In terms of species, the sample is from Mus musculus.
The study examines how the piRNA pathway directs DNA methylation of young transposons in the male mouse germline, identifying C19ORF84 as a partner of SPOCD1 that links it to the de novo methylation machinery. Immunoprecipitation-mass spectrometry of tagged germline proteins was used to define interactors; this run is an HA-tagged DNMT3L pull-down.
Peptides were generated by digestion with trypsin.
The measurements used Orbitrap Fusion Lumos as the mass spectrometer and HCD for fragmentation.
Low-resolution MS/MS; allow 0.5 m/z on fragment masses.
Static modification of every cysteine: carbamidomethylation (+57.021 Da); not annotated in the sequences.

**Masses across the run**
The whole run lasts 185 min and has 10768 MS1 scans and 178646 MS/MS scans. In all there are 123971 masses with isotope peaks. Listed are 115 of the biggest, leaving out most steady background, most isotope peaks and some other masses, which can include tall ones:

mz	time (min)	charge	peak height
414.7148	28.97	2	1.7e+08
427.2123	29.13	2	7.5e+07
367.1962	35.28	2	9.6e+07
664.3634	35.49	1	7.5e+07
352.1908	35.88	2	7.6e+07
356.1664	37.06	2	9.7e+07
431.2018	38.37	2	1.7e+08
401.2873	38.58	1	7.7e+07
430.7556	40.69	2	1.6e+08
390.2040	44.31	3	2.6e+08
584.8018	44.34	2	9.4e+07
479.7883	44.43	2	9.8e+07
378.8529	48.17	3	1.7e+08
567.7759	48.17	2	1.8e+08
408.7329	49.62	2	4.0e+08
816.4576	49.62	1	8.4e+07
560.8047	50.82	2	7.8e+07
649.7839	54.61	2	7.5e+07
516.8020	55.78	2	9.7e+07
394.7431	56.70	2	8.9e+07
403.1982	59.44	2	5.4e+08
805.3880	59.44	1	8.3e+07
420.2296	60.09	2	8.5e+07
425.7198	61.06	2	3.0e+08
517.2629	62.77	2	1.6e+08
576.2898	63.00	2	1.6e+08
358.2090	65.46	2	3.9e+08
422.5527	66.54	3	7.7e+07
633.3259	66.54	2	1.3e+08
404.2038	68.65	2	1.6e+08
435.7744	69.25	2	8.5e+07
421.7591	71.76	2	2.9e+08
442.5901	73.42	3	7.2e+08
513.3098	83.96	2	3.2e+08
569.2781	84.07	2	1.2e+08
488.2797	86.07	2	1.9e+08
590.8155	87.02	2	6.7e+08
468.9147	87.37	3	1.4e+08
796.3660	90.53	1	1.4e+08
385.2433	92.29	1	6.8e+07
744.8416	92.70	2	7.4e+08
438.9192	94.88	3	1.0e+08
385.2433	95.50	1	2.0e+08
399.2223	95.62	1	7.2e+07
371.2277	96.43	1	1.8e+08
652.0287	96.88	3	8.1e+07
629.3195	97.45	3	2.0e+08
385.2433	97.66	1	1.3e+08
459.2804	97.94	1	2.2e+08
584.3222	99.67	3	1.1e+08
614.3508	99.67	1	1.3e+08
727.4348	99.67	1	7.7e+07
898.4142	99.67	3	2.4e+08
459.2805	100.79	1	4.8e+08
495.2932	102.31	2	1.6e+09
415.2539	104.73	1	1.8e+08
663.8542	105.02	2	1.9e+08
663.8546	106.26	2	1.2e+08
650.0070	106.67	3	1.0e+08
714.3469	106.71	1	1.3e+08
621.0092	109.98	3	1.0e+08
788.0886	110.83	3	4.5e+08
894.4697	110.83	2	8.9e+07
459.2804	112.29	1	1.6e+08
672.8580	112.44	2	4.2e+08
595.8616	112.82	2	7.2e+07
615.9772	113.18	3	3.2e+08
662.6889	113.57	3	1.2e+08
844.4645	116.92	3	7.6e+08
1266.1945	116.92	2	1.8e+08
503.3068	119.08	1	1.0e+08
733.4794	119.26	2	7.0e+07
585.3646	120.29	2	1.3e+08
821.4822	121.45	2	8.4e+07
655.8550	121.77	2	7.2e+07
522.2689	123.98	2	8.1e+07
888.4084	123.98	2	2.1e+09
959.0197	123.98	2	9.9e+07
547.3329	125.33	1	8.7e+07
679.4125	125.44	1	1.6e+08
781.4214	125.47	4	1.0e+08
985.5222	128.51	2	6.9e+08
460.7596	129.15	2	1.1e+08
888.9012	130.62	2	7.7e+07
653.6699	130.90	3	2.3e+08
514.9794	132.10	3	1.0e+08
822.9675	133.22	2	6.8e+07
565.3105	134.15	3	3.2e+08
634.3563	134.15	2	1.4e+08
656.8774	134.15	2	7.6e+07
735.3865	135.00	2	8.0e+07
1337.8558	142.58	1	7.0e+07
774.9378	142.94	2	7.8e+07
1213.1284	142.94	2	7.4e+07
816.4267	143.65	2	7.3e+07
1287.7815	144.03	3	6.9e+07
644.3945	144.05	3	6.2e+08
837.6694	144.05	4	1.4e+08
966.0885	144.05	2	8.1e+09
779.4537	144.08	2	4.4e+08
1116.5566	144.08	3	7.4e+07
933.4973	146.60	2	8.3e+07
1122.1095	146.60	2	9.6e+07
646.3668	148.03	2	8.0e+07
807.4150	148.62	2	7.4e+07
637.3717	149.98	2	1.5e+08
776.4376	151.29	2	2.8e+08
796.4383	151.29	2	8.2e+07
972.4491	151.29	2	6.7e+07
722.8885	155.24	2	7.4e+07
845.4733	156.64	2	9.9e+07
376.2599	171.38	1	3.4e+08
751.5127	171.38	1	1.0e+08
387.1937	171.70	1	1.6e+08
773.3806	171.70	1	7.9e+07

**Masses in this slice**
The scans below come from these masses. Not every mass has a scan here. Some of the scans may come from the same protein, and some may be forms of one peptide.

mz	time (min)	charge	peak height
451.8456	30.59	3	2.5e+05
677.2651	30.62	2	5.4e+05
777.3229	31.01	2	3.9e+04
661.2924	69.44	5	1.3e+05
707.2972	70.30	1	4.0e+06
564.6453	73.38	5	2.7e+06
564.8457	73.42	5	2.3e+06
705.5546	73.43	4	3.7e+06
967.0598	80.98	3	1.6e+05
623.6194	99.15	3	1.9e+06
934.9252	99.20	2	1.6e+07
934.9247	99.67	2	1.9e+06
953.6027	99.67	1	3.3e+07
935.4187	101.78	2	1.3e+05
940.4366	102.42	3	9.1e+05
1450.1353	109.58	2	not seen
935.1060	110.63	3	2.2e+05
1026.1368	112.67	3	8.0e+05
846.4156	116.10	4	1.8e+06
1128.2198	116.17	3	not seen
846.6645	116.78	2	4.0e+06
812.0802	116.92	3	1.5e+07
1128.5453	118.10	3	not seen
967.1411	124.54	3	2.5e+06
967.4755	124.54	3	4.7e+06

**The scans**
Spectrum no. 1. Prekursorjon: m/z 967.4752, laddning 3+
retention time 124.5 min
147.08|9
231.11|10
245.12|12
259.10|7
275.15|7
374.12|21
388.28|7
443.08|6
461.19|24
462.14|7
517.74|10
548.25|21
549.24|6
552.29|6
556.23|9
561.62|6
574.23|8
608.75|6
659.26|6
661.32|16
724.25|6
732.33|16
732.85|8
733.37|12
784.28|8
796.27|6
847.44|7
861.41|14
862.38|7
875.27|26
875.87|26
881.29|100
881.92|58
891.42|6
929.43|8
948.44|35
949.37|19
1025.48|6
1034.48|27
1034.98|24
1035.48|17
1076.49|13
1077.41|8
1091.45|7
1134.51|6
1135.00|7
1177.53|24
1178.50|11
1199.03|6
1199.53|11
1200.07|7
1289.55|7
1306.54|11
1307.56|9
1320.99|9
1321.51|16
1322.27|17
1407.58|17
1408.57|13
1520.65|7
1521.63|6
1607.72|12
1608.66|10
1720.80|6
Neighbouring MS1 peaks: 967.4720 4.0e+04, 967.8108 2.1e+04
Best hit: EEPM[+15.9949]ESIPLHLSLTETQSEALCLQK with an M+1 precursor
Confidence: 0.95
Protein: TP53-binding protein 1 (Tp53bp1, P70399)
Assigned peaks:
881.29,y23^3
948.44,y8
1034.48,y18^2
1177.53,y10
548.25,y4
949.37,y8 13C
1407.58,y12
732.33,y6
1321.51,y23^2
661.32,y5
861.41,y7
1076.49,y9
1408.57,y12 13C
1607.72,y14
1306.54,y11
1199.53,y21^2
1178.50,y10 13C
1608.66,y14 13C
231.11,a2
147.08,y1
1307.56,y11 13C
1077.41,y9 13C
388.28,y3
1520.65,y13
275.15,y2
259.10,b2
862.38,y7 13C
1289.55,y11-NH3
1720.80,y15
549.24,y4 13C
1134.51,y20^2
1521.63,y13 13C

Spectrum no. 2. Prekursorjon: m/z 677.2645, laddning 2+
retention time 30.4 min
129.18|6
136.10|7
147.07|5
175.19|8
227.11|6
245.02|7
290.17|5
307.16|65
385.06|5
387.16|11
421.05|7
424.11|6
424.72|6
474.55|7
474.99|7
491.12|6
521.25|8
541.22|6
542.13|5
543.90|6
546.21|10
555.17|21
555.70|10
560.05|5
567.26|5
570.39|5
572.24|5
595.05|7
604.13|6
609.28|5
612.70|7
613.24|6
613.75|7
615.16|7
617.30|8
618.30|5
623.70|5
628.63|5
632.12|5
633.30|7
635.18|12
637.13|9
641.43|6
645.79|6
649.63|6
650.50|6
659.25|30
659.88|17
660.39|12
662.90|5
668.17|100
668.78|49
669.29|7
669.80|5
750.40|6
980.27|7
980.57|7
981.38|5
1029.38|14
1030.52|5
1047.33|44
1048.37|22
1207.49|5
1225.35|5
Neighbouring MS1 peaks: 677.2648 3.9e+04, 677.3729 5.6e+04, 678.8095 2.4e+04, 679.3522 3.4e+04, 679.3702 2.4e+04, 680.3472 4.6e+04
Best hit: EDETEDRGDCK
Confidence: 0.99
Protein: TP53-binding protein 1 (Tp53bp1, P70399)
Assigned peaks:
668.17,parent-H2O^2
307.16,y2
1047.33,b9
1048.37,b9 13C
555.17,y9^2
1029.38,b9-H2O
635.18,y5
546.21,y9-H2O^2
617.30,y5-H2O
245.02,b2
612.70,y10^2
980.27,y8
474.99,b4
750.40,y6
227.11,b2-H2O
604.13,b5
147.07,y1
1030.52,b9-H2O 13C
290.17,y2-NH3

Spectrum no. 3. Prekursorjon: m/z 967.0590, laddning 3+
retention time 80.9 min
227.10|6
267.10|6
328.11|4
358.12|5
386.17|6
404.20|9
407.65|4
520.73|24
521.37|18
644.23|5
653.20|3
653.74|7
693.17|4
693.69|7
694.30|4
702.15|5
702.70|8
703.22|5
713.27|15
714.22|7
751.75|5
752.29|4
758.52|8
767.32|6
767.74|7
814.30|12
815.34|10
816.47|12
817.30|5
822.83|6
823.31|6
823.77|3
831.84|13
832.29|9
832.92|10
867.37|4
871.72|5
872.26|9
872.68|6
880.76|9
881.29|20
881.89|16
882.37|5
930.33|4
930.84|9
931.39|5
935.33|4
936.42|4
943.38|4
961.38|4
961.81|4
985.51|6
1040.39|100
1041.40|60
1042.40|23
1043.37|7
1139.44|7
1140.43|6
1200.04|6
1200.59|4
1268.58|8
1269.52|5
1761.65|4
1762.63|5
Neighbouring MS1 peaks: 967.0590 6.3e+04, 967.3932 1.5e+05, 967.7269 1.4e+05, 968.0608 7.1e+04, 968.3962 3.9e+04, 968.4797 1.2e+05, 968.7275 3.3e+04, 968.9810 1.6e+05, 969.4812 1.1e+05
Best hit: EHHPEEGFS[+79.9663]GSEVEEVPETPCGSHR
Confidence: 0.45
Other possibilities: EHHPEEGFSGS[+79.9663]EVEEVPETPCGSHR (0.45)
The site of the modification is ambiguous.
Protein: TP53-binding protein 1 (Tp53bp1, P70399)
Assigned peaks under the best match:
1040.39,y9
1041.40,y9 13C
520.73,y9^2
713.27,y6
831.84,b15-H3PO4^2
816.47,b14^2
814.30,y7
930.84,b16^2
880.76,b15^2
404.20,b3
1268.58,y11
1139.44,y10
714.22,y6 13C
653.74,b12-H3PO4^2
267.10,b2
767.32,b14-H3PO4^2
1140.43,y10 13C
386.17,b3-H2O
703.22,b13-H3PO4^2
1762.63,b16-H3PO4 13C
751.75,b13^2
1269.52,y11 13C
702.15,b12^2
935.33,a8
693.17,b12-H2O^2
407.65,y7^2
943.38,y8
1761.65,b16-H3PO4

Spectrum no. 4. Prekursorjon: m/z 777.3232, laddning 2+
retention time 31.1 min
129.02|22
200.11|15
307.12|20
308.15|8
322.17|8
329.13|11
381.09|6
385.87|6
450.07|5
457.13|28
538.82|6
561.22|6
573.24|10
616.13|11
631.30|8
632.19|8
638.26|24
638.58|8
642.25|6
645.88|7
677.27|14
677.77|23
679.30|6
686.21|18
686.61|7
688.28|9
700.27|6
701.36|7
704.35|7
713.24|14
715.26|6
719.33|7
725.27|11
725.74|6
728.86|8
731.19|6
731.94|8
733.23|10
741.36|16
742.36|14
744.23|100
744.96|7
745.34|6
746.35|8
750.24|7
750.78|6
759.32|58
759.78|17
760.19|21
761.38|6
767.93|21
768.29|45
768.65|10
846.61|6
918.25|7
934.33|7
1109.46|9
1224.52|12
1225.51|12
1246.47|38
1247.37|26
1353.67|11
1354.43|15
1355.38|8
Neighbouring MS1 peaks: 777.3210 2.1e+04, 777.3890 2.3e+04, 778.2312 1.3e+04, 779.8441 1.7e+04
Best hit: AKEDETEDR[+0.9840]GDCK
Confidence: 0.50
Other possibilities: AKEDETEDRGDCK with an M+1 precursor (0.25); none of these (0.25)
The extra dalton could be deamidation or an isotope peak.
Protein: TP53-binding protein 1 (Tp53bp1, P70399), if the peptide is right
Assigned peaks under the best match:
768.29,parent-H2O^2
677.77,y11^2
129.02,y1-H2O
307.12,y2
200.11,b2
1354.43,y11
1225.51,y10
329.13,b3
573.24,b5
1355.38,y11 13C
704.35,b12^2
918.25,b8

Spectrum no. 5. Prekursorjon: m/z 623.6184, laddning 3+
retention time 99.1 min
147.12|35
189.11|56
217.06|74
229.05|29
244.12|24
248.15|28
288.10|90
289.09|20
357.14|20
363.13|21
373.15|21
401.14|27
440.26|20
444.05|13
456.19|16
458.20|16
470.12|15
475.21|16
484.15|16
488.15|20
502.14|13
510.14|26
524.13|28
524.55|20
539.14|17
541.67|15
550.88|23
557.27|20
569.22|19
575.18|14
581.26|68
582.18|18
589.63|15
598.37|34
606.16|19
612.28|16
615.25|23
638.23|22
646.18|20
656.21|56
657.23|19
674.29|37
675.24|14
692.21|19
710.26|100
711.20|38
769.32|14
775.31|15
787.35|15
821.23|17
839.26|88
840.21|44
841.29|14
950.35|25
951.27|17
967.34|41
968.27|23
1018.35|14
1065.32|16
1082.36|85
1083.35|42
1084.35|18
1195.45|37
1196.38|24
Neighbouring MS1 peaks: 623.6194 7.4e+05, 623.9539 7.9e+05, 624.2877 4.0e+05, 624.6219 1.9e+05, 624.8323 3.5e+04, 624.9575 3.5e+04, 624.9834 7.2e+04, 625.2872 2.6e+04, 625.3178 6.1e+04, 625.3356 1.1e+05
Best hit: SEALSSVLDQEEAM[+15.9949]DTK
Confidence: 0.99
Protein: TP53-binding protein 1 (Tp53bp1, P70399)
Assigned peaks:
710.26,y6
288.10,b3
839.26,y7
1082.36,y9
217.06,b2
581.26,y5
189.11,a2
656.21,b7-H2O
840.21,y7 13C
1083.35,y9 13C
967.34,y8
711.20,y6 13C
1195.45,y10
674.29,b7
147.12,y1
598.37,y10^2
248.15,y2
401.14,b4
510.14,y4
950.35,y8-NH3
1196.38,y10 13C
968.27,y8 13C
363.13,y3
373.15,a4
557.27,b6-H2O
488.15,b5
657.23,b7-H2O 13C
692.21,y6-H2O
582.18,y5 13C
951.27,y8-NH3 13C
1065.32,y9-NH3
484.15,y8^2
787.35,b8
470.12,b5-H2O
541.67,y9^2
769.32,b8-H2O
575.18,b6
675.24,b7 13C

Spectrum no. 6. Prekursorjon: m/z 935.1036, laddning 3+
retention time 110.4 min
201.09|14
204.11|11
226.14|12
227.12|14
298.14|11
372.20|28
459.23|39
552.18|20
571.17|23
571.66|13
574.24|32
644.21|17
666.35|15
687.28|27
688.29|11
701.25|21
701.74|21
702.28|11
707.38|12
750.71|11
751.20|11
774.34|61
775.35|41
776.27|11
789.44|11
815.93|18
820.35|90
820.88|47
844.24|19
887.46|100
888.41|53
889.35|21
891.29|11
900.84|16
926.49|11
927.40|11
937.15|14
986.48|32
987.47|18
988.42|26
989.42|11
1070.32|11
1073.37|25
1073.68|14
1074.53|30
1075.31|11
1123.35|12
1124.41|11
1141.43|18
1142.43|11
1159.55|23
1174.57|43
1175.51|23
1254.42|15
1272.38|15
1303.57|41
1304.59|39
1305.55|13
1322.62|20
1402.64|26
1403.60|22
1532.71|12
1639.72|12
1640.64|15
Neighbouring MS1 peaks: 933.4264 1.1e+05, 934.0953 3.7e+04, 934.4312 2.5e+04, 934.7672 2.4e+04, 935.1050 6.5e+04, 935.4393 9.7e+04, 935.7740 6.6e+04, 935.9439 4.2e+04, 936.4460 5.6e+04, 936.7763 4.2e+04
Best hit: EAPKEECPEAMEVETSVISIDSPQK
Confidence: 0.99
Protein: TP53-binding protein 1 (Tp53bp1, P70399)
Assigned peaks:
887.46,y8
774.34,y7
888.41,y8 13C
1174.57,y11
1303.57,y12
1304.59,y12 13C
459.23,y4
986.48,y9
574.24,y5
372.20,y3
687.28,y6
1402.64,y13
1175.51,y11 13C
571.17,b10^2
1403.60,y13 13C
701.25,b12^2
844.24,b7
1141.43,b10
987.47,y9 13C
900.84,b16-NH3^2 or b16-H2O^2
1272.38,b11
1254.42,b11-H2O
666.35,b6-H2O
1073.68,y10
201.09,b2
1123.35,b10-H2O
298.14,b3
1070.32,b9
688.29,y6 13C
751.20,b13^2
1142.43,b10 13C

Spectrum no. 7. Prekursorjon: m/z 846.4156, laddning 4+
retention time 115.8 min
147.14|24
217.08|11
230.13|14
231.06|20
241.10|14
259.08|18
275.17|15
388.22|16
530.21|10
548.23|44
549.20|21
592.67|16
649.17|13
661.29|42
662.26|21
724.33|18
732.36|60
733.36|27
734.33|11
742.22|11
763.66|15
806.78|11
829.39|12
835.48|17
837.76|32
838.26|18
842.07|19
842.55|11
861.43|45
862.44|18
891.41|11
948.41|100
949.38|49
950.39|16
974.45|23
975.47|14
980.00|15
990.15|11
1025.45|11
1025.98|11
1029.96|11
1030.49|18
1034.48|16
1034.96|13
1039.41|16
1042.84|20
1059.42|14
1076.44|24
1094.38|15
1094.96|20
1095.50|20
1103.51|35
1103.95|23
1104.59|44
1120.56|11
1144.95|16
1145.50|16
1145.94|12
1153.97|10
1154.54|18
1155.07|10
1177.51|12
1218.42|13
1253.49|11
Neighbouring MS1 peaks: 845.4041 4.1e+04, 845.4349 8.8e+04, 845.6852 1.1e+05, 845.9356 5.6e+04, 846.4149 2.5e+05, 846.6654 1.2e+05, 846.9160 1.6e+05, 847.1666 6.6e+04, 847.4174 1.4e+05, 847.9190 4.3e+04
Best hit: EEPKEEPM[+15.9949]ESIPLHLSLTETQSEALCLQK
Confidence: 0.99
Protein: TP53-binding protein 1 (Tp53bp1, P70399)
Assigned peaks:
948.41,y8
732.36,y6
949.38,y8 13C
861.43,y7
548.23,y4
661.29,y5
1103.51,b19^2
733.36,y6 13C
147.14,y1
1076.44,y9
662.26,y5 13C
549.20,y4 13C
231.06,a2
259.08,b2
724.33,b6-H2O
862.44,y7 13C
1154.54,b20^2
1034.48,y18^2
388.22,y3
275.17,y2
241.10,b2-H2O
1059.42,y9-NH3
1177.51,y10
1029.96,b18-H2O^2
742.22,b6
530.21,y4-H2O

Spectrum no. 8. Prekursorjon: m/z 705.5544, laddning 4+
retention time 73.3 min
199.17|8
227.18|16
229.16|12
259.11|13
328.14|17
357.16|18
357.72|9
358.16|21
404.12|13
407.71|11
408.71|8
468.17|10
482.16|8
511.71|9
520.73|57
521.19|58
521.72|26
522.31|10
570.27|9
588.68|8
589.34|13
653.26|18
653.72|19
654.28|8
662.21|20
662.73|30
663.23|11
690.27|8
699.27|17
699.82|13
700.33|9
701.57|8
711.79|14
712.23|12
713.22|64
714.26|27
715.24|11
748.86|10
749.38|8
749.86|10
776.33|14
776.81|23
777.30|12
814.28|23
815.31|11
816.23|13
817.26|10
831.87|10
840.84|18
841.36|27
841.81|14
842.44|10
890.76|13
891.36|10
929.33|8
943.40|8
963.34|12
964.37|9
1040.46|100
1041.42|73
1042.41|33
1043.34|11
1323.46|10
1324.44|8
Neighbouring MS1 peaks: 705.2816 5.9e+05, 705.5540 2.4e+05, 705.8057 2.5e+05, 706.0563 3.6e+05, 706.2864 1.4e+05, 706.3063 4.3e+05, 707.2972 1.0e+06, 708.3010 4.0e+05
Best hit: EHHPEEGFSGSEVEEVPETPCGSHR
Confidence: 0.90
Protein: TP53-binding protein 1 (Tp53bp1, P70399)
Assigned peaks:
1040.46,y9
1041.42,y9 13C
713.22,y6
521.19,y9^2
714.26,y6 13C
814.28,y7
776.81,b14^2
662.21,b12^2
840.84,b15^2
653.26,b12-H2O^2
357.16,y6^2
699.27,y12^2
711.79,b13^2
404.12,b3
890.76,b16^2
816.23,b7
963.34,b8
815.31,y7 13C
407.71,y7^2
831.87,b15-H2O^2
748.86,y13^2
1323.46,b12
570.27,y10^2
964.37,b8 13C
943.40,y8
482.16,b8^2
929.33,y17^2
1324.44,b12 13C
690.27,y12-H2O^2

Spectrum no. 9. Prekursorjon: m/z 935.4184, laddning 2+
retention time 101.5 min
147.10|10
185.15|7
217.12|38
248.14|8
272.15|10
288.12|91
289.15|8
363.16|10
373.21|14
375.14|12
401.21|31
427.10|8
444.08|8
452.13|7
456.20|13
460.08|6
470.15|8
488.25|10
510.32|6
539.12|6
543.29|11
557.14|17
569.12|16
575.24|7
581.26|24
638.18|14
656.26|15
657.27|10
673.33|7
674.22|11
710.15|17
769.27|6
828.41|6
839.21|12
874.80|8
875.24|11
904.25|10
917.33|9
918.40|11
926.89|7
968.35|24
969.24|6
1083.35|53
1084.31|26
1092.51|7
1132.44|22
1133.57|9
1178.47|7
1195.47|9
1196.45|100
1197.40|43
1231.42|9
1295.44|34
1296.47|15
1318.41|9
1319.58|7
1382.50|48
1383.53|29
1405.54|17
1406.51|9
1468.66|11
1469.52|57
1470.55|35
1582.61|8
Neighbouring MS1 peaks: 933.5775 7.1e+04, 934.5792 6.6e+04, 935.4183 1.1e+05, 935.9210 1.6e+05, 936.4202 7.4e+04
Relative to scan 5, this peptide measures about 0.99 Da heavier. The peaks in common include scan 5's b7, y1, y2, y3, y4, y5, y6 and y7.
Best hit: SEALSSVLDQ[+0.9840]EEAM[+15.9949]DTK
Confidence: 0.99
Protein: TP53-binding protein 1 (Tp53bp1, P70399)
Assigned peaks:
1196.45,y10
288.12,b3
1469.52,y13
1083.35,y9
1382.50,y12
1197.40,y10 13C
217.12,b2
1470.55,y13 13C
1295.44,y11
401.21,b4
1383.53,y12 13C
1084.31,y9 13C
968.35,y8
581.26,y5
557.14,b6-H2O
710.15,y6
1296.47,y11 13C
656.26,b7-H2O
373.21,a4
839.21,y7
674.22,b7
488.25,b5
147.10,y1
363.16,y3
248.14,y2
470.15,b5-H2O
1582.61,y14
1178.47,y10-H2O
575.24,b6
769.27,b8-H2O
510.32,y4
460.08,a5
969.24,y8 13C

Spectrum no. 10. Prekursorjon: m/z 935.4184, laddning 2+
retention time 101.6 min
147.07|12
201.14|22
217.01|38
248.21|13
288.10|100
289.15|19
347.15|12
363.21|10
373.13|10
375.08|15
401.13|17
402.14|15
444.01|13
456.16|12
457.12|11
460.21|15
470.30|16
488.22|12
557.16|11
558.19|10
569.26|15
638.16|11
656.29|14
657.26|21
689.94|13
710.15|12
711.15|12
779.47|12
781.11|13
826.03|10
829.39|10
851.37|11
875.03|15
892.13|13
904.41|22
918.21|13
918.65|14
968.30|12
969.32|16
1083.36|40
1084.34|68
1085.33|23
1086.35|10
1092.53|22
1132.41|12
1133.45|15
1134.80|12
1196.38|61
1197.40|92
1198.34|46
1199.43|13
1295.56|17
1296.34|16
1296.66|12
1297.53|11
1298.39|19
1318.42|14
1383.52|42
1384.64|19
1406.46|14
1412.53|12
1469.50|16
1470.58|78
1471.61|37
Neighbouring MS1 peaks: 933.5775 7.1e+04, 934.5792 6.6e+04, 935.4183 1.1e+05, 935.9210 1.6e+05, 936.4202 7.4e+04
The same precursor as scan 9 and at about the same time. Shared peaks include that scan's y2, y3, y6, y8, y9, y10, y11 and y13.
Best hit: SEALSSVLDQ[+0.9840]EEAM[+15.9949]DTK
Confidence: 0.95
Protein: TP53-binding protein 1 (Tp53bp1, P70399)
Assigned peaks:
288.10,b3
1196.38,y10
1083.36,y9
217.01,b2
401.13,b4
1295.56,y11
1469.50,y13
460.21,a5
656.29,b7-H2O
248.21,y2
892.13,y16^2
710.15,y6
147.07,y1
488.22,b5
968.30,y8
557.16,b6-H2O
373.13,a4
363.21,y3

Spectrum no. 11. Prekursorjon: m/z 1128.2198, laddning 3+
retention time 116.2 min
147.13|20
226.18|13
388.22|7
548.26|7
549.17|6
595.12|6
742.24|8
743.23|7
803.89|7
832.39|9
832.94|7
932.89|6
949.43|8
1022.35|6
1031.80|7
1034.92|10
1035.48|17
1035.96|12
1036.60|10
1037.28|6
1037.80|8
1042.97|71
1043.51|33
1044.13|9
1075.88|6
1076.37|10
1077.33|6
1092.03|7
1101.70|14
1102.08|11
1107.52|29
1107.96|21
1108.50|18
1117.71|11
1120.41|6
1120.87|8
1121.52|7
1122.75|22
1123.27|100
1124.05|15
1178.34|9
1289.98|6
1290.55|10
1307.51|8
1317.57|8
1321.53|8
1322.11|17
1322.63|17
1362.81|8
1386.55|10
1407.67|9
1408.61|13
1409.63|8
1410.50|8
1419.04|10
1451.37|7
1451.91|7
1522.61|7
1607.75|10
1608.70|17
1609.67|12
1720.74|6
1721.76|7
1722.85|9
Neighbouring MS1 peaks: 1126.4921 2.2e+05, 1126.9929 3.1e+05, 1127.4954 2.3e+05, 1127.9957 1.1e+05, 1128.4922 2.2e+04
The same neutral mass as scan 7, at another charge and at about the same time. Recurring here: that scan's b6, y1, y3, y4, y9 and y18^2.
Best hit: EEPKEEPM[+15.9949]ESIPLHLSLTETQSEALCLQK
Confidence: 0.90
Protein: TP53-binding protein 1 (Tp53bp1, P70399)
Assigned peaks:
147.13,y1
1076.37,y9
1034.92,y18^2
1607.75,y14
832.39,b14^2
1407.67,y12
742.24,b6
1321.53,y23^2
548.26,y4
1721.76,y15 13C
388.22,y3
1077.33,y9 13C
595.12,b5-H2O
1720.74,y15

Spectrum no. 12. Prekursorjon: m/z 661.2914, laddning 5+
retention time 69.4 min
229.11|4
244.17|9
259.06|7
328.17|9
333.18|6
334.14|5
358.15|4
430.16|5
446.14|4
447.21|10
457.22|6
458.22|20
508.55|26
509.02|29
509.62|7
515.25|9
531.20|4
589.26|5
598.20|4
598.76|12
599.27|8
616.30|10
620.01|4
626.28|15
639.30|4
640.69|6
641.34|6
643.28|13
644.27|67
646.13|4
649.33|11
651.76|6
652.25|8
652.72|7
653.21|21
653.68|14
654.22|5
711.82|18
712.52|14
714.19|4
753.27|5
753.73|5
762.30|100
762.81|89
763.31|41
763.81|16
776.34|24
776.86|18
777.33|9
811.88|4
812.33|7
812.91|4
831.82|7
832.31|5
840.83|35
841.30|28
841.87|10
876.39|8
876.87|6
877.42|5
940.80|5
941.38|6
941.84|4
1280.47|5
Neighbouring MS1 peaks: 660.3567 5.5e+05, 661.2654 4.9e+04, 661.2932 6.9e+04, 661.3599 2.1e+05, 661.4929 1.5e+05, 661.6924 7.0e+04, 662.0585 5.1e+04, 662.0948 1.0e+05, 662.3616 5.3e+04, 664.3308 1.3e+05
Relative to scan 8, this peptide measures about 483.23 Da heavier. Shared peaks include scan 8's b13^2, b14^2 and b15^2. Moved by the same mass, divided by the ion's charge: scan 8's y6^2 to 598.76 (y10^2 here), y7^2 to 649.33 (y11^2 here), y10^2 to 811.88 (y14^2 here).
Best hit: EHHPEEGFSGSEVEEVPETPCGSHREEPK
Confidence: 0.90
Protein: TP53-binding protein 1 (Tp53bp1, P70399)
Assigned peaks:
762.30,y13^2
840.83,b15^2
776.34,b14^2
711.82,b13^2
626.28,b17^3
598.76,y10^2
649.33,y11^2
244.17,y2
876.39,y15^2
641.34,y5-NH3
1280.47,y11-NH3
811.88,y14^2

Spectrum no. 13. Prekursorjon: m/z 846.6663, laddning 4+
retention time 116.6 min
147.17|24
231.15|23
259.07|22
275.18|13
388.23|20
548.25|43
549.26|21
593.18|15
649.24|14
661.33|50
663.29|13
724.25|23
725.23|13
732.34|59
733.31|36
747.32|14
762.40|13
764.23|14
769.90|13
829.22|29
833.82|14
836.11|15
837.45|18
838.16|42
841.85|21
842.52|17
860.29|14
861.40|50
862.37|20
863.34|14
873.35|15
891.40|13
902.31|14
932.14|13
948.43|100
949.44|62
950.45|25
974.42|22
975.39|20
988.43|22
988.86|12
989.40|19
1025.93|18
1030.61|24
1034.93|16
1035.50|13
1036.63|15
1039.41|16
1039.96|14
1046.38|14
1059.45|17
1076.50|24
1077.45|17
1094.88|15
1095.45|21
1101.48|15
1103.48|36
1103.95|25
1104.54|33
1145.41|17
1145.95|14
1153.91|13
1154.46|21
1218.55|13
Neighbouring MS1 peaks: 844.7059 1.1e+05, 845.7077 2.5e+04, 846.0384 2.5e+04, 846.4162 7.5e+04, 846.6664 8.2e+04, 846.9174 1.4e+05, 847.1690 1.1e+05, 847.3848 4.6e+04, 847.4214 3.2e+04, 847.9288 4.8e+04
Best hit: EEPKEEPM[+15.9949]ESIPLHLSLTETQSEALCLQK with an M+1 precursor
Confidence: 0.85
Other possibilities: EEPKEEP[+15.9949]MESIPLHLSLTETQSEALCLQK with an M+1 precursor (0.10)
The site of the modification is ambiguous.
Protein: TP53-binding protein 1 (Tp53bp1, P70399)
Assigned peaks under the best match:
948.43,y8
949.44,y8 13C
732.34,y6
661.33,y5
861.40,y7
548.25,y4
733.31,y6 13C
1103.48,b19^2
1076.50,y9
147.17,y1
724.25,b6-H2O
231.15,a2
259.07,b2
988.43,b17^2
549.26,y4 13C
388.23,y3
862.37,y7 13C
1059.45,y9-NH3
1077.45,y9 13C
1153.91,b20^2
275.18,y2
932.14,b16^2
1218.55,b21^2

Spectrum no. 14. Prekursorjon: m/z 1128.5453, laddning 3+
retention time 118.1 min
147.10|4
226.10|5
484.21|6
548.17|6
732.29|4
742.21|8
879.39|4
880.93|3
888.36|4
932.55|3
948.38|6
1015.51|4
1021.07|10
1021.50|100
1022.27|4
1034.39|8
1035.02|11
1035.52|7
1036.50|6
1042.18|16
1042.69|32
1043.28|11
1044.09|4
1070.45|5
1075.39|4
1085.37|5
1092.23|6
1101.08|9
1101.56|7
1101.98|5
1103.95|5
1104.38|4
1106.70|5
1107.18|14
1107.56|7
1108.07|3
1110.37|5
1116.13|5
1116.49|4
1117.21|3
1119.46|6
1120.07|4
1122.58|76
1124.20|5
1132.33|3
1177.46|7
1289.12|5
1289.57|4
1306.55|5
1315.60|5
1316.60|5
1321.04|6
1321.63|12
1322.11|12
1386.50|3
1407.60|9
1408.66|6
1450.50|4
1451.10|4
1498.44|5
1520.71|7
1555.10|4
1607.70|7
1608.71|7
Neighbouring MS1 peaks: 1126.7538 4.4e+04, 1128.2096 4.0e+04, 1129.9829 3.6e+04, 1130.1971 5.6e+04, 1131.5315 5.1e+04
Best hit: unassigned

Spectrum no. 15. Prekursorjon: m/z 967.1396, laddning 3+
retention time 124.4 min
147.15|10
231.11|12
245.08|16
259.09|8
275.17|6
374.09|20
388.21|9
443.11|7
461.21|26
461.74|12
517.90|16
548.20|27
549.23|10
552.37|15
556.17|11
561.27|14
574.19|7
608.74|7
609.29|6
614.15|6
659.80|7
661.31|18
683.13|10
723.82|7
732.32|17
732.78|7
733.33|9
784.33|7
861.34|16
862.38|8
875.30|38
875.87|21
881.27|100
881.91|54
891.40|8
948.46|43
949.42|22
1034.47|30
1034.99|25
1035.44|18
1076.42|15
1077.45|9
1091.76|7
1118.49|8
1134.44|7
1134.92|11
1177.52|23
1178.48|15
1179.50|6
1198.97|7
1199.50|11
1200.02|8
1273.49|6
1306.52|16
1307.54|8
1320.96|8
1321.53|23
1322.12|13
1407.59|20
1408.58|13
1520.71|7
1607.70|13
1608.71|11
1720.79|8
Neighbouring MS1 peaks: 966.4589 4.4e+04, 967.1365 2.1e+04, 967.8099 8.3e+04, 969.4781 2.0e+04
Compared with scan 7, this peptide measures about 483.24 Da lighter. The peaks in common include scan 7's y4, y5, y6, y7, y8, y9, y10 and y18^2.
Best hit: EEPM[+15.9949]ESIPLHLSLTETQSEALCLQK
Confidence: 0.99
Protein: TP53-binding protein 1 (Tp53bp1, P70399)
Assigned peaks:
881.27,y23^3
948.46,y8
875.30,y23-H2O^3
1034.47,y18^2
548.20,y4
1177.52,y10
1321.53,y23^2
949.42,y8 13C
1407.59,y12
661.31,y5
732.32,y6
861.34,y7
1306.52,y11
1178.48,y10 13C
1076.42,y9
1607.70,y14
1408.58,y12 13C
231.11,a2
1199.50,y21^2
1608.71,y14 13C
1134.92,y20^2
549.23,y4 13C
147.15,y1
388.21,y3
1077.45,y9 13C
259.09,b2
1307.54,y11 13C
862.38,y7 13C
1720.79,y15
1520.71,y13
1179.50,b10
614.15,b5-H2O
275.17,y2

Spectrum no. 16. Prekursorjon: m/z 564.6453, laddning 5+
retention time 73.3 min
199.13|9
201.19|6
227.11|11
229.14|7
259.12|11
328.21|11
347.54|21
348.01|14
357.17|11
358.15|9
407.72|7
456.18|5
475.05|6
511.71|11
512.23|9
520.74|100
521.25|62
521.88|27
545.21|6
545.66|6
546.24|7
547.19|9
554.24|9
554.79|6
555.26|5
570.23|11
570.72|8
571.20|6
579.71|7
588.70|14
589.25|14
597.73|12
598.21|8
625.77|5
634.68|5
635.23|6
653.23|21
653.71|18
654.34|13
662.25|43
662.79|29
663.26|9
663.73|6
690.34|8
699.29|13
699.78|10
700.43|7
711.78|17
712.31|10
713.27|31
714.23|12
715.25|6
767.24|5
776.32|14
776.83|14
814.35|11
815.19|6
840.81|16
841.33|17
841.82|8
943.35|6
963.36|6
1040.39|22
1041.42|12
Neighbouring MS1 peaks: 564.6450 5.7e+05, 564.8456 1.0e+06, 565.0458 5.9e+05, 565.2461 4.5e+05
The same neutral mass as scan 8, in a different charge state and at about the same time. Recurring here: scan 8's y6^2, y7, y7^2, y8, y9, y9^2, y10^2 and y12^2.
Best hit: EHHPEEGFSGSEVEEVPETPCGSHR
Confidence: 0.99
Protein: TP53-binding protein 1 (Tp53bp1, P70399)
Assigned peaks:
520.74,y9^2
662.25,b12^2
713.27,y6
1040.39,y9
653.23,b12-H2O^2
711.78,b13^2
841.33,b15^2
776.32,b14^2
699.29,y12^2
1041.42,y9 13C
597.73,b11^2
714.23,y6 13C
814.35,y7
570.23,y10^2
357.17,y6^2
554.24,b10^2
690.34,y12-H2O^2
407.72,y7^2
815.19,y7 13C
963.36,b8
943.35,y8
456.18,y4

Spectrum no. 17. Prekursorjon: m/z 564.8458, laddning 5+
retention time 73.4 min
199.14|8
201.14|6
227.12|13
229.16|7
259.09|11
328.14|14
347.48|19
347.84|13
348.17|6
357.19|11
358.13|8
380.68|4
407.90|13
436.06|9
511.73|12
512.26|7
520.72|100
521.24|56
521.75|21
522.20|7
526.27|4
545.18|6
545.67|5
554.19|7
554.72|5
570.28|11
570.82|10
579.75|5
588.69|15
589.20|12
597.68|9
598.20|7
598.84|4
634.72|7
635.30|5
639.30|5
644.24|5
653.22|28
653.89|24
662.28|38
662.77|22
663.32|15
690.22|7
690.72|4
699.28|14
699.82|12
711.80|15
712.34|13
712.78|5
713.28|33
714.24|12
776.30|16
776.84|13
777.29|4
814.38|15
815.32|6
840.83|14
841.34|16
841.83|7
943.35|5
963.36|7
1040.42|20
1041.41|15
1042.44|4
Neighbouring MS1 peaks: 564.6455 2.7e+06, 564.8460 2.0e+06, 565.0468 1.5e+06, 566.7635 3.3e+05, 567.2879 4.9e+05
Best hit: EHHPEEGFSGSEVEEVPETPCGSHR with an M+1 precursor
Confidence: 0.90
Protein: TP53-binding protein 1 (Tp53bp1, P70399)
Assigned peaks:
520.72,y9^2
662.28,b12^2
713.28,y6
653.22,b12-H2O^2
1040.42,y9
841.34,b15^2
776.30,b14^2
711.80,b13^2
1041.41,y9 13C
814.38,y7
699.28,y12^2
407.90,y7^2
714.24,y6 13C
570.28,y10^2
357.19,y6^2
597.68,b11^2
963.36,b8
554.19,b10^2
634.72,y11^2
815.32,y7 13C
943.35,y8

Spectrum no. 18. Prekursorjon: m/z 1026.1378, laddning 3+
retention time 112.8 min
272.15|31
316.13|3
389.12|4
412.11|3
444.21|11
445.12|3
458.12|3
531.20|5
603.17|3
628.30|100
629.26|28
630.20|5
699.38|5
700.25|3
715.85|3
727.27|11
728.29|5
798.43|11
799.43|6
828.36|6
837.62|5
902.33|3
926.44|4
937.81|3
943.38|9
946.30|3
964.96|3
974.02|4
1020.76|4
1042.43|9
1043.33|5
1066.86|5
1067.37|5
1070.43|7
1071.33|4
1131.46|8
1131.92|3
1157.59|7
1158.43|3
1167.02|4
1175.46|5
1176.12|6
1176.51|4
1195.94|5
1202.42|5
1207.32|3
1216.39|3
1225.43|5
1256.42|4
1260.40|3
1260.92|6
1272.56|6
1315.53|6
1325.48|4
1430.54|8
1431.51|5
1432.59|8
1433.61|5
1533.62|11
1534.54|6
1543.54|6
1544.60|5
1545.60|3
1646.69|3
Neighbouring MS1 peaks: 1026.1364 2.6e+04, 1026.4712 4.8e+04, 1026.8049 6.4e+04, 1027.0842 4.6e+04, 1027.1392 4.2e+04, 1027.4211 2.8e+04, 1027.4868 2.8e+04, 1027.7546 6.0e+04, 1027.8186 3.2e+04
Best hit: GREDAVAEDVCIDLTCDSGSQAVPSPATR
Confidence: 0.99
Protein: TP53-binding protein 1 (Tp53bp1, P70399)
Assigned peaks:
628.30,y6 or b6
727.27,y7
1533.62,y15
798.43,y8
444.21,y4
943.38,b9
1042.43,b10
1131.46,b21-NH3^2 or b21-H2O^2
1432.59,y14
1430.54,b13
1070.43,y11
1157.59,y12
828.36,b8
1315.53,b12
1543.54,b14
1534.54,y15 13C
1272.56,y13
799.43,y8 13C
1175.46,b22^2
1544.60,b14 13C
1433.61,y14 13C
699.38,b7
1431.51,b13 13C
728.29,y7 13C
1043.33,b10 13C
1202.42,b11
531.20,y5
1071.33,y11 13C
926.44,y9
1646.69,y16
458.12,b4
937.81,y18^2
715.85,b13^2
1158.43,y12 13C
445.12,y4 13C

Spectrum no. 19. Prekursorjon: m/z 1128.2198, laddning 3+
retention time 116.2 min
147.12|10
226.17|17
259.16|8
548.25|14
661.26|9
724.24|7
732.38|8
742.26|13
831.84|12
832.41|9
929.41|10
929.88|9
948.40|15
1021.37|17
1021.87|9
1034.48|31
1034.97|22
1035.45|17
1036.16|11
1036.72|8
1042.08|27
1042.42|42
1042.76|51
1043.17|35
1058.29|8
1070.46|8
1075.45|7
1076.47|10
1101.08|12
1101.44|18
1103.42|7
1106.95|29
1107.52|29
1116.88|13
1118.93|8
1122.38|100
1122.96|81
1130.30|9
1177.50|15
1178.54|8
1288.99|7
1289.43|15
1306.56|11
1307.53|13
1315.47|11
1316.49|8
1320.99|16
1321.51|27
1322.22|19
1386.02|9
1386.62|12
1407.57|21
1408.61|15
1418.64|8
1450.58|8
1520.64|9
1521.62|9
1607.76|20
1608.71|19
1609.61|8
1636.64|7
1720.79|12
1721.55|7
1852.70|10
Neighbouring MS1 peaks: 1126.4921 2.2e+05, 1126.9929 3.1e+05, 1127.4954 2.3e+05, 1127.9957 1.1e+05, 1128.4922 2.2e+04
Same precursor as scan 11 and at about the same time. Shared peaks include that scan's y1, y4, y9, y12, y14, y15, y18^2 and y23^2.
Best hit: EEPKEEPM[+15.9949]ESIPLHLSLTETQSEALCLQK
Confidence: 0.99
Protein: TP53-binding protein 1 (Tp53bp1, P70399)
Assigned peaks:
1122.38,parent-H2O^3
1042.42,y27^3
1034.48,y18^2
1321.51,y23^2
1407.57,y12
1607.76,y14
1608.71,y14 13C
1177.50,y10
948.40,y8
1408.61,y12 13C
548.25,y4
742.26,b6
831.84,b14^2
1720.79,y15
1306.56,y11
1315.47,b11
147.12,y1
929.41,y16^2
1076.47,y9
1520.64,y13
1521.62,y13 13C
1386.02,y24^2
661.26,y5
732.38,y6
1450.58,y25^2
1316.49,b11 13C
259.16,b2
1178.54,y10 13C
1418.64,b25^2
724.24,b6-H2O
1103.42,b19^2

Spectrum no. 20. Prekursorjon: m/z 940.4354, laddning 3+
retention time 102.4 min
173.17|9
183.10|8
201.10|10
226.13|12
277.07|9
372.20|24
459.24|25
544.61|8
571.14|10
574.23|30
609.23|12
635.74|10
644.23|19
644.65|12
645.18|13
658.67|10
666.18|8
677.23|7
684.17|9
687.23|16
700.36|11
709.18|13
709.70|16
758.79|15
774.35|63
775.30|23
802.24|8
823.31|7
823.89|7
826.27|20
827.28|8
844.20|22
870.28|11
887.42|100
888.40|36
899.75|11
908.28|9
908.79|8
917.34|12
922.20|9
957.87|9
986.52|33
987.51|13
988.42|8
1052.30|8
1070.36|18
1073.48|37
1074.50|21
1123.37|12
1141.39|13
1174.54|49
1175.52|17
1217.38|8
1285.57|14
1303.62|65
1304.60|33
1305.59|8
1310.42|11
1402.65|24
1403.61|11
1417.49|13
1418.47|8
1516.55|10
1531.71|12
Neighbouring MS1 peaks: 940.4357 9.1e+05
Against scan 6, the neutral mass is about 16.00 Da heavier. The peaks in common include scan 6's y6, y7, y8, y9, y10, y11, y12 and y13. Shifted by that mass, divided by the ion's charge: scan 6's b12^2 to 709.70, b13^2 to 758.79.
Best hit: EAPKEECPEAM[+15.9949]EVETSVISIDSPQK
Confidence: 0.99
Protein: TP53-binding protein 1 (Tp53bp1, P70399)
Assigned peaks:
887.42,y8
1303.62,y12
774.35,y7
1174.54,y11
1073.48,y10
888.40,y8 13C
986.52,y9
1304.60,y12 13C
574.23,y5
459.24,y4
1402.65,y13
372.20,y3
775.30,y7 13C
844.20,b7
1074.50,y10 13C
826.27,b7-H2O
1070.36,b9
1175.52,y11 13C
687.23,y6
709.70,b12^2
758.79,b13^2
1285.57,y12-H2O
1141.39,b10
1417.49,b12
987.51,y9 13C
1123.37,b10-H2O or b20^2
917.34,b16^2
644.65,b11^2
1531.71,y14
700.36,b12-H2O^2
1403.61,y13 13C
1310.42,y23^2
571.14,b10^2
1516.55,b13
201.10,b2
908.28,b16-H2O^2
957.87,b17-H2O^2
684.17,b6
1052.30,b9-H2O
183.10,b2-H2O
1418.47,b12 13C
666.18,b6-H2O
823.31,b14^2

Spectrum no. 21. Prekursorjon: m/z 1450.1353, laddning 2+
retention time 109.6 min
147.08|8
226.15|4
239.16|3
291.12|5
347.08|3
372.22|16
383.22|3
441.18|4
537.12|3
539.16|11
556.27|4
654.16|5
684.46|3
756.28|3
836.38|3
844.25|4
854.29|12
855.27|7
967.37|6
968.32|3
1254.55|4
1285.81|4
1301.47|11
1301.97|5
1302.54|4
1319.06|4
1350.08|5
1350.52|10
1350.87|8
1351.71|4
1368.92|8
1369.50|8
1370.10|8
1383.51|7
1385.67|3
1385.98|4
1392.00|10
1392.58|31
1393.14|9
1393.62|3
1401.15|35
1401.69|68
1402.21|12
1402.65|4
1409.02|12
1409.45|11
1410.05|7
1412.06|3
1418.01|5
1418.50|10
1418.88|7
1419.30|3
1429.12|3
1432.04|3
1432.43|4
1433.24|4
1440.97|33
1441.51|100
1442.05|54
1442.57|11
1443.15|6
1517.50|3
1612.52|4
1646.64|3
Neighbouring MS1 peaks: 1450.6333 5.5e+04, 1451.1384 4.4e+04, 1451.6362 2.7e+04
Relative to scan 20, this peptide measures about 79.97 Da heavier. Recurring here: that scan's b7 and y3. Moved by the same mass: scan 20's y4 to 539.16, y5 to 654.16, y7 to 854.29, y8 to 967.37, y11 to 1254.55.
Best hit: EAPKEECPEAM[+15.9949]EVETSVISIDS[+79.9663]PQK
Confidence: 0.95
Protein: TP53-binding protein 1 (Tp53bp1, P70399)
Assigned peaks:
1441.51,parent-H2O^2
1442.05,parent-NH3^2
1401.15,parent-H3PO4^2
372.22,y3
854.29,y7
539.16,y4
1301.47,y22^2
1350.52,y23^2
147.08,y1
1383.51,y12
855.27,y7 13C
967.37,y8
654.16,y5
844.25,b7
556.27,y5-H3PO4
441.18,y4-H3PO4
1254.55,y11
836.38,y7-H2O
756.28,y7-H3PO4
968.32,y8 13C
537.12,b5-H2O
1385.67,y24^2

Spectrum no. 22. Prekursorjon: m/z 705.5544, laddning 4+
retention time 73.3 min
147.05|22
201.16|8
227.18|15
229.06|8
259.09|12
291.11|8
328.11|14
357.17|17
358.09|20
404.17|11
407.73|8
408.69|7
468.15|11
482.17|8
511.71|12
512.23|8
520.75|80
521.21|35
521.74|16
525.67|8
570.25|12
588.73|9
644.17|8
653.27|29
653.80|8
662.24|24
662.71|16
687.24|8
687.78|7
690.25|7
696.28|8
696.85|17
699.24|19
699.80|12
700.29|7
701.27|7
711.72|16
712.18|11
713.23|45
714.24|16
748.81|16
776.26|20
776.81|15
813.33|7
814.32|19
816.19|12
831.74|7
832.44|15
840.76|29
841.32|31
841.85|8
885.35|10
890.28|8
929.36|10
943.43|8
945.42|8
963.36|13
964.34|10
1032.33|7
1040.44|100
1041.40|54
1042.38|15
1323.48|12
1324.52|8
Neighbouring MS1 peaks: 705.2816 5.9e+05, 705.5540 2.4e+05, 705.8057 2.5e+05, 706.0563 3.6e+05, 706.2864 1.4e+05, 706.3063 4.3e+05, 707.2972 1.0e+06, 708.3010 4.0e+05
Same precursor as scan 8 and at about the same time. Recurring here: that scan's y7^2, y8, y9, y9^2, y10^2, y12^2, y13^2 and y17^2.
Best hit: EHHPEEGFSGSEVEEVPETPCGSHR
Confidence: 0.99
Protein: TP53-binding protein 1 (Tp53bp1, P70399)
Assigned peaks:
1040.44,y9
520.75,y9^2
1041.40,y9 13C
713.23,y6
841.32,b15^2
653.27,b12-H2O^2
662.24,b12^2
776.26,b14^2
699.24,y12^2
814.32,y7
357.17,y6^2
711.72,b13^2
714.24,y6 13C
748.81,y13^2
963.36,b8
1323.48,b12
570.25,y10^2
816.19,b7
404.17,b3
885.35,y16^2
929.36,y17^2
964.34,b8 13C
482.17,b8^2
407.73,y7^2
890.28,b16^2
943.43,y8
696.28,y6-NH3
525.67,b9^2
945.42,b8-H2O
229.06,y4^2
1324.52,b12 13C
831.74,b15-H2O^2
690.25,y12-H2O^2
687.78,y19^3
1032.33,b9-H2O
813.33,y14^2

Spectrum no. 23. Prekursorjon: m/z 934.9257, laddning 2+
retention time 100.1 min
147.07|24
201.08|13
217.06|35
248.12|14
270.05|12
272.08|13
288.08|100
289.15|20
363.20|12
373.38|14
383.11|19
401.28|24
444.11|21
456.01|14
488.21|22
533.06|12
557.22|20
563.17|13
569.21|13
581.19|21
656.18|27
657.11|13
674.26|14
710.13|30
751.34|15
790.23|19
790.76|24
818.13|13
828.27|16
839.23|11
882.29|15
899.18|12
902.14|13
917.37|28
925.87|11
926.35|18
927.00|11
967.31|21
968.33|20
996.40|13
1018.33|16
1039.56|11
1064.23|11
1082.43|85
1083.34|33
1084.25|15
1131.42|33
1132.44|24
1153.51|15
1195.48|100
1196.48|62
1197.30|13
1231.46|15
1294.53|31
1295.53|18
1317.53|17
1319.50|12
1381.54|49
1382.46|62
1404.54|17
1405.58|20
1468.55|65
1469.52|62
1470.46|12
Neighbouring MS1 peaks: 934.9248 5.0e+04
The same neutral mass as scan 5, at another charge. Recurring here: that scan's y2, y3, y5, y6, y7, y8, y9 and y10.
Best hit: SEALSSVLDQEEAM[+15.9949]DTK
Confidence: 0.99
Protein: TP53-binding protein 1 (Tp53bp1, P70399)
Assigned peaks:
288.08,b3
1195.48,y10
1082.43,y9
1468.55,y13
1469.52,y13 13C
1196.48,y10 13C
1381.54,y12
217.06,b2
1083.34,y9 13C
1294.53,y11
710.13,y6
656.18,b7-H2O
401.28,b4
147.07,y1
488.21,b5
967.31,y8
581.19,y5
557.22,b6-H2O
383.11,b4-H2O
1295.53,y11 13C
248.12,y2
674.26,b7
563.17,y5-H2O
657.11,b7-H2O 13C
270.05,b3-H2O
363.20,y3
839.23,y7
925.87,parent-H2O^2

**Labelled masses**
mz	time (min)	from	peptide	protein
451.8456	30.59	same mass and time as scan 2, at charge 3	EDETEDRGDCK	Tp53bp1
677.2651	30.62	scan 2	EDETEDRGDCK	Tp53bp1
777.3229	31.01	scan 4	AKEDETEDR[+0.9840]GDCK (uncertain)	Tp53bp1, if the peptide is right
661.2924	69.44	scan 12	EHHPEEGFSGSEVEEVPETPCGSHREEPK	Tp53bp1
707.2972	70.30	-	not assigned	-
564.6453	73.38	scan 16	EHHPEEGFSGSEVEEVPETPCGSHR	Tp53bp1
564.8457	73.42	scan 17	EHHPEEGFSGSEVEEVPETPCGSHR with an M+1 precursor	Tp53bp1
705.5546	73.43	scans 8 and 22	EHHPEEGFSGSEVEEVPETPCGSHR	Tp53bp1
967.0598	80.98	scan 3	EHHPEEGFS[+79.9663]GSEVEEVPETPCGSHR (site uncertain)	Tp53bp1
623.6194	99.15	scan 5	SEALSSVLDQEEAM[+15.9949]DTK	Tp53bp1
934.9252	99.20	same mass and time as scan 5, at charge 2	SEALSSVLDQEEAM[+15.9949]DTK	Tp53bp1
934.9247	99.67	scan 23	SEALSSVLDQEEAM[+15.9949]DTK	Tp53bp1
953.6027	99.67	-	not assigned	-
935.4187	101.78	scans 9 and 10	SEALSSVLDQ[+0.9840]EEAM[+15.9949]DTK	Tp53bp1
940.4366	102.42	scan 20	EAPKEECPEAM[+15.9949]EVETSVISIDSPQK	Tp53bp1
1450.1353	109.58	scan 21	EAPKEECPEAM[+15.9949]EVETSVISIDS[+79.9663]PQK	Tp53bp1
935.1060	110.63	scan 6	EAPKEECPEAMEVETSVISIDSPQK	Tp53bp1
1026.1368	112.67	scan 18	GREDAVAEDVCIDLTCDSGSQAVPSPATR	Tp53bp1
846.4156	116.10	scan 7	EEPKEEPM[+15.9949]ESIPLHLSLTETQSEALCLQK	Tp53bp1
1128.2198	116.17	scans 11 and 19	EEPKEEPM[+15.9949]ESIPLHLSLTETQSEALCLQK	Tp53bp1
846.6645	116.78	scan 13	EEPKEEPM[+15.9949]ESIPLHLSLTETQSEALCLQK with an M+1 precursor (site uncertain)	Tp53bp1
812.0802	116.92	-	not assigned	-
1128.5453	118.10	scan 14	not assigned	-
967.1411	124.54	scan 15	EEPM[+15.9949]ESIPLHLSLTETQSEALCLQK	Tp53bp1
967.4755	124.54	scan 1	EEPM[+15.9949]ESIPLHLSLTETQSEALCLQK with an M+1 precursor	Tp53bp1

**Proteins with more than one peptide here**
- Scans 1, 2, 3, 5, 6, 7, 8, 9, 10, 11, 12, 13, 15, 16, 17, 18, 19, 20, 21, 22 and 23: 8 peptides of TP53-binding protein 1 (Tp53bp1, P70399). These scans cover residues 587-722 of its 1969 residues. Scan 4 may belong here too.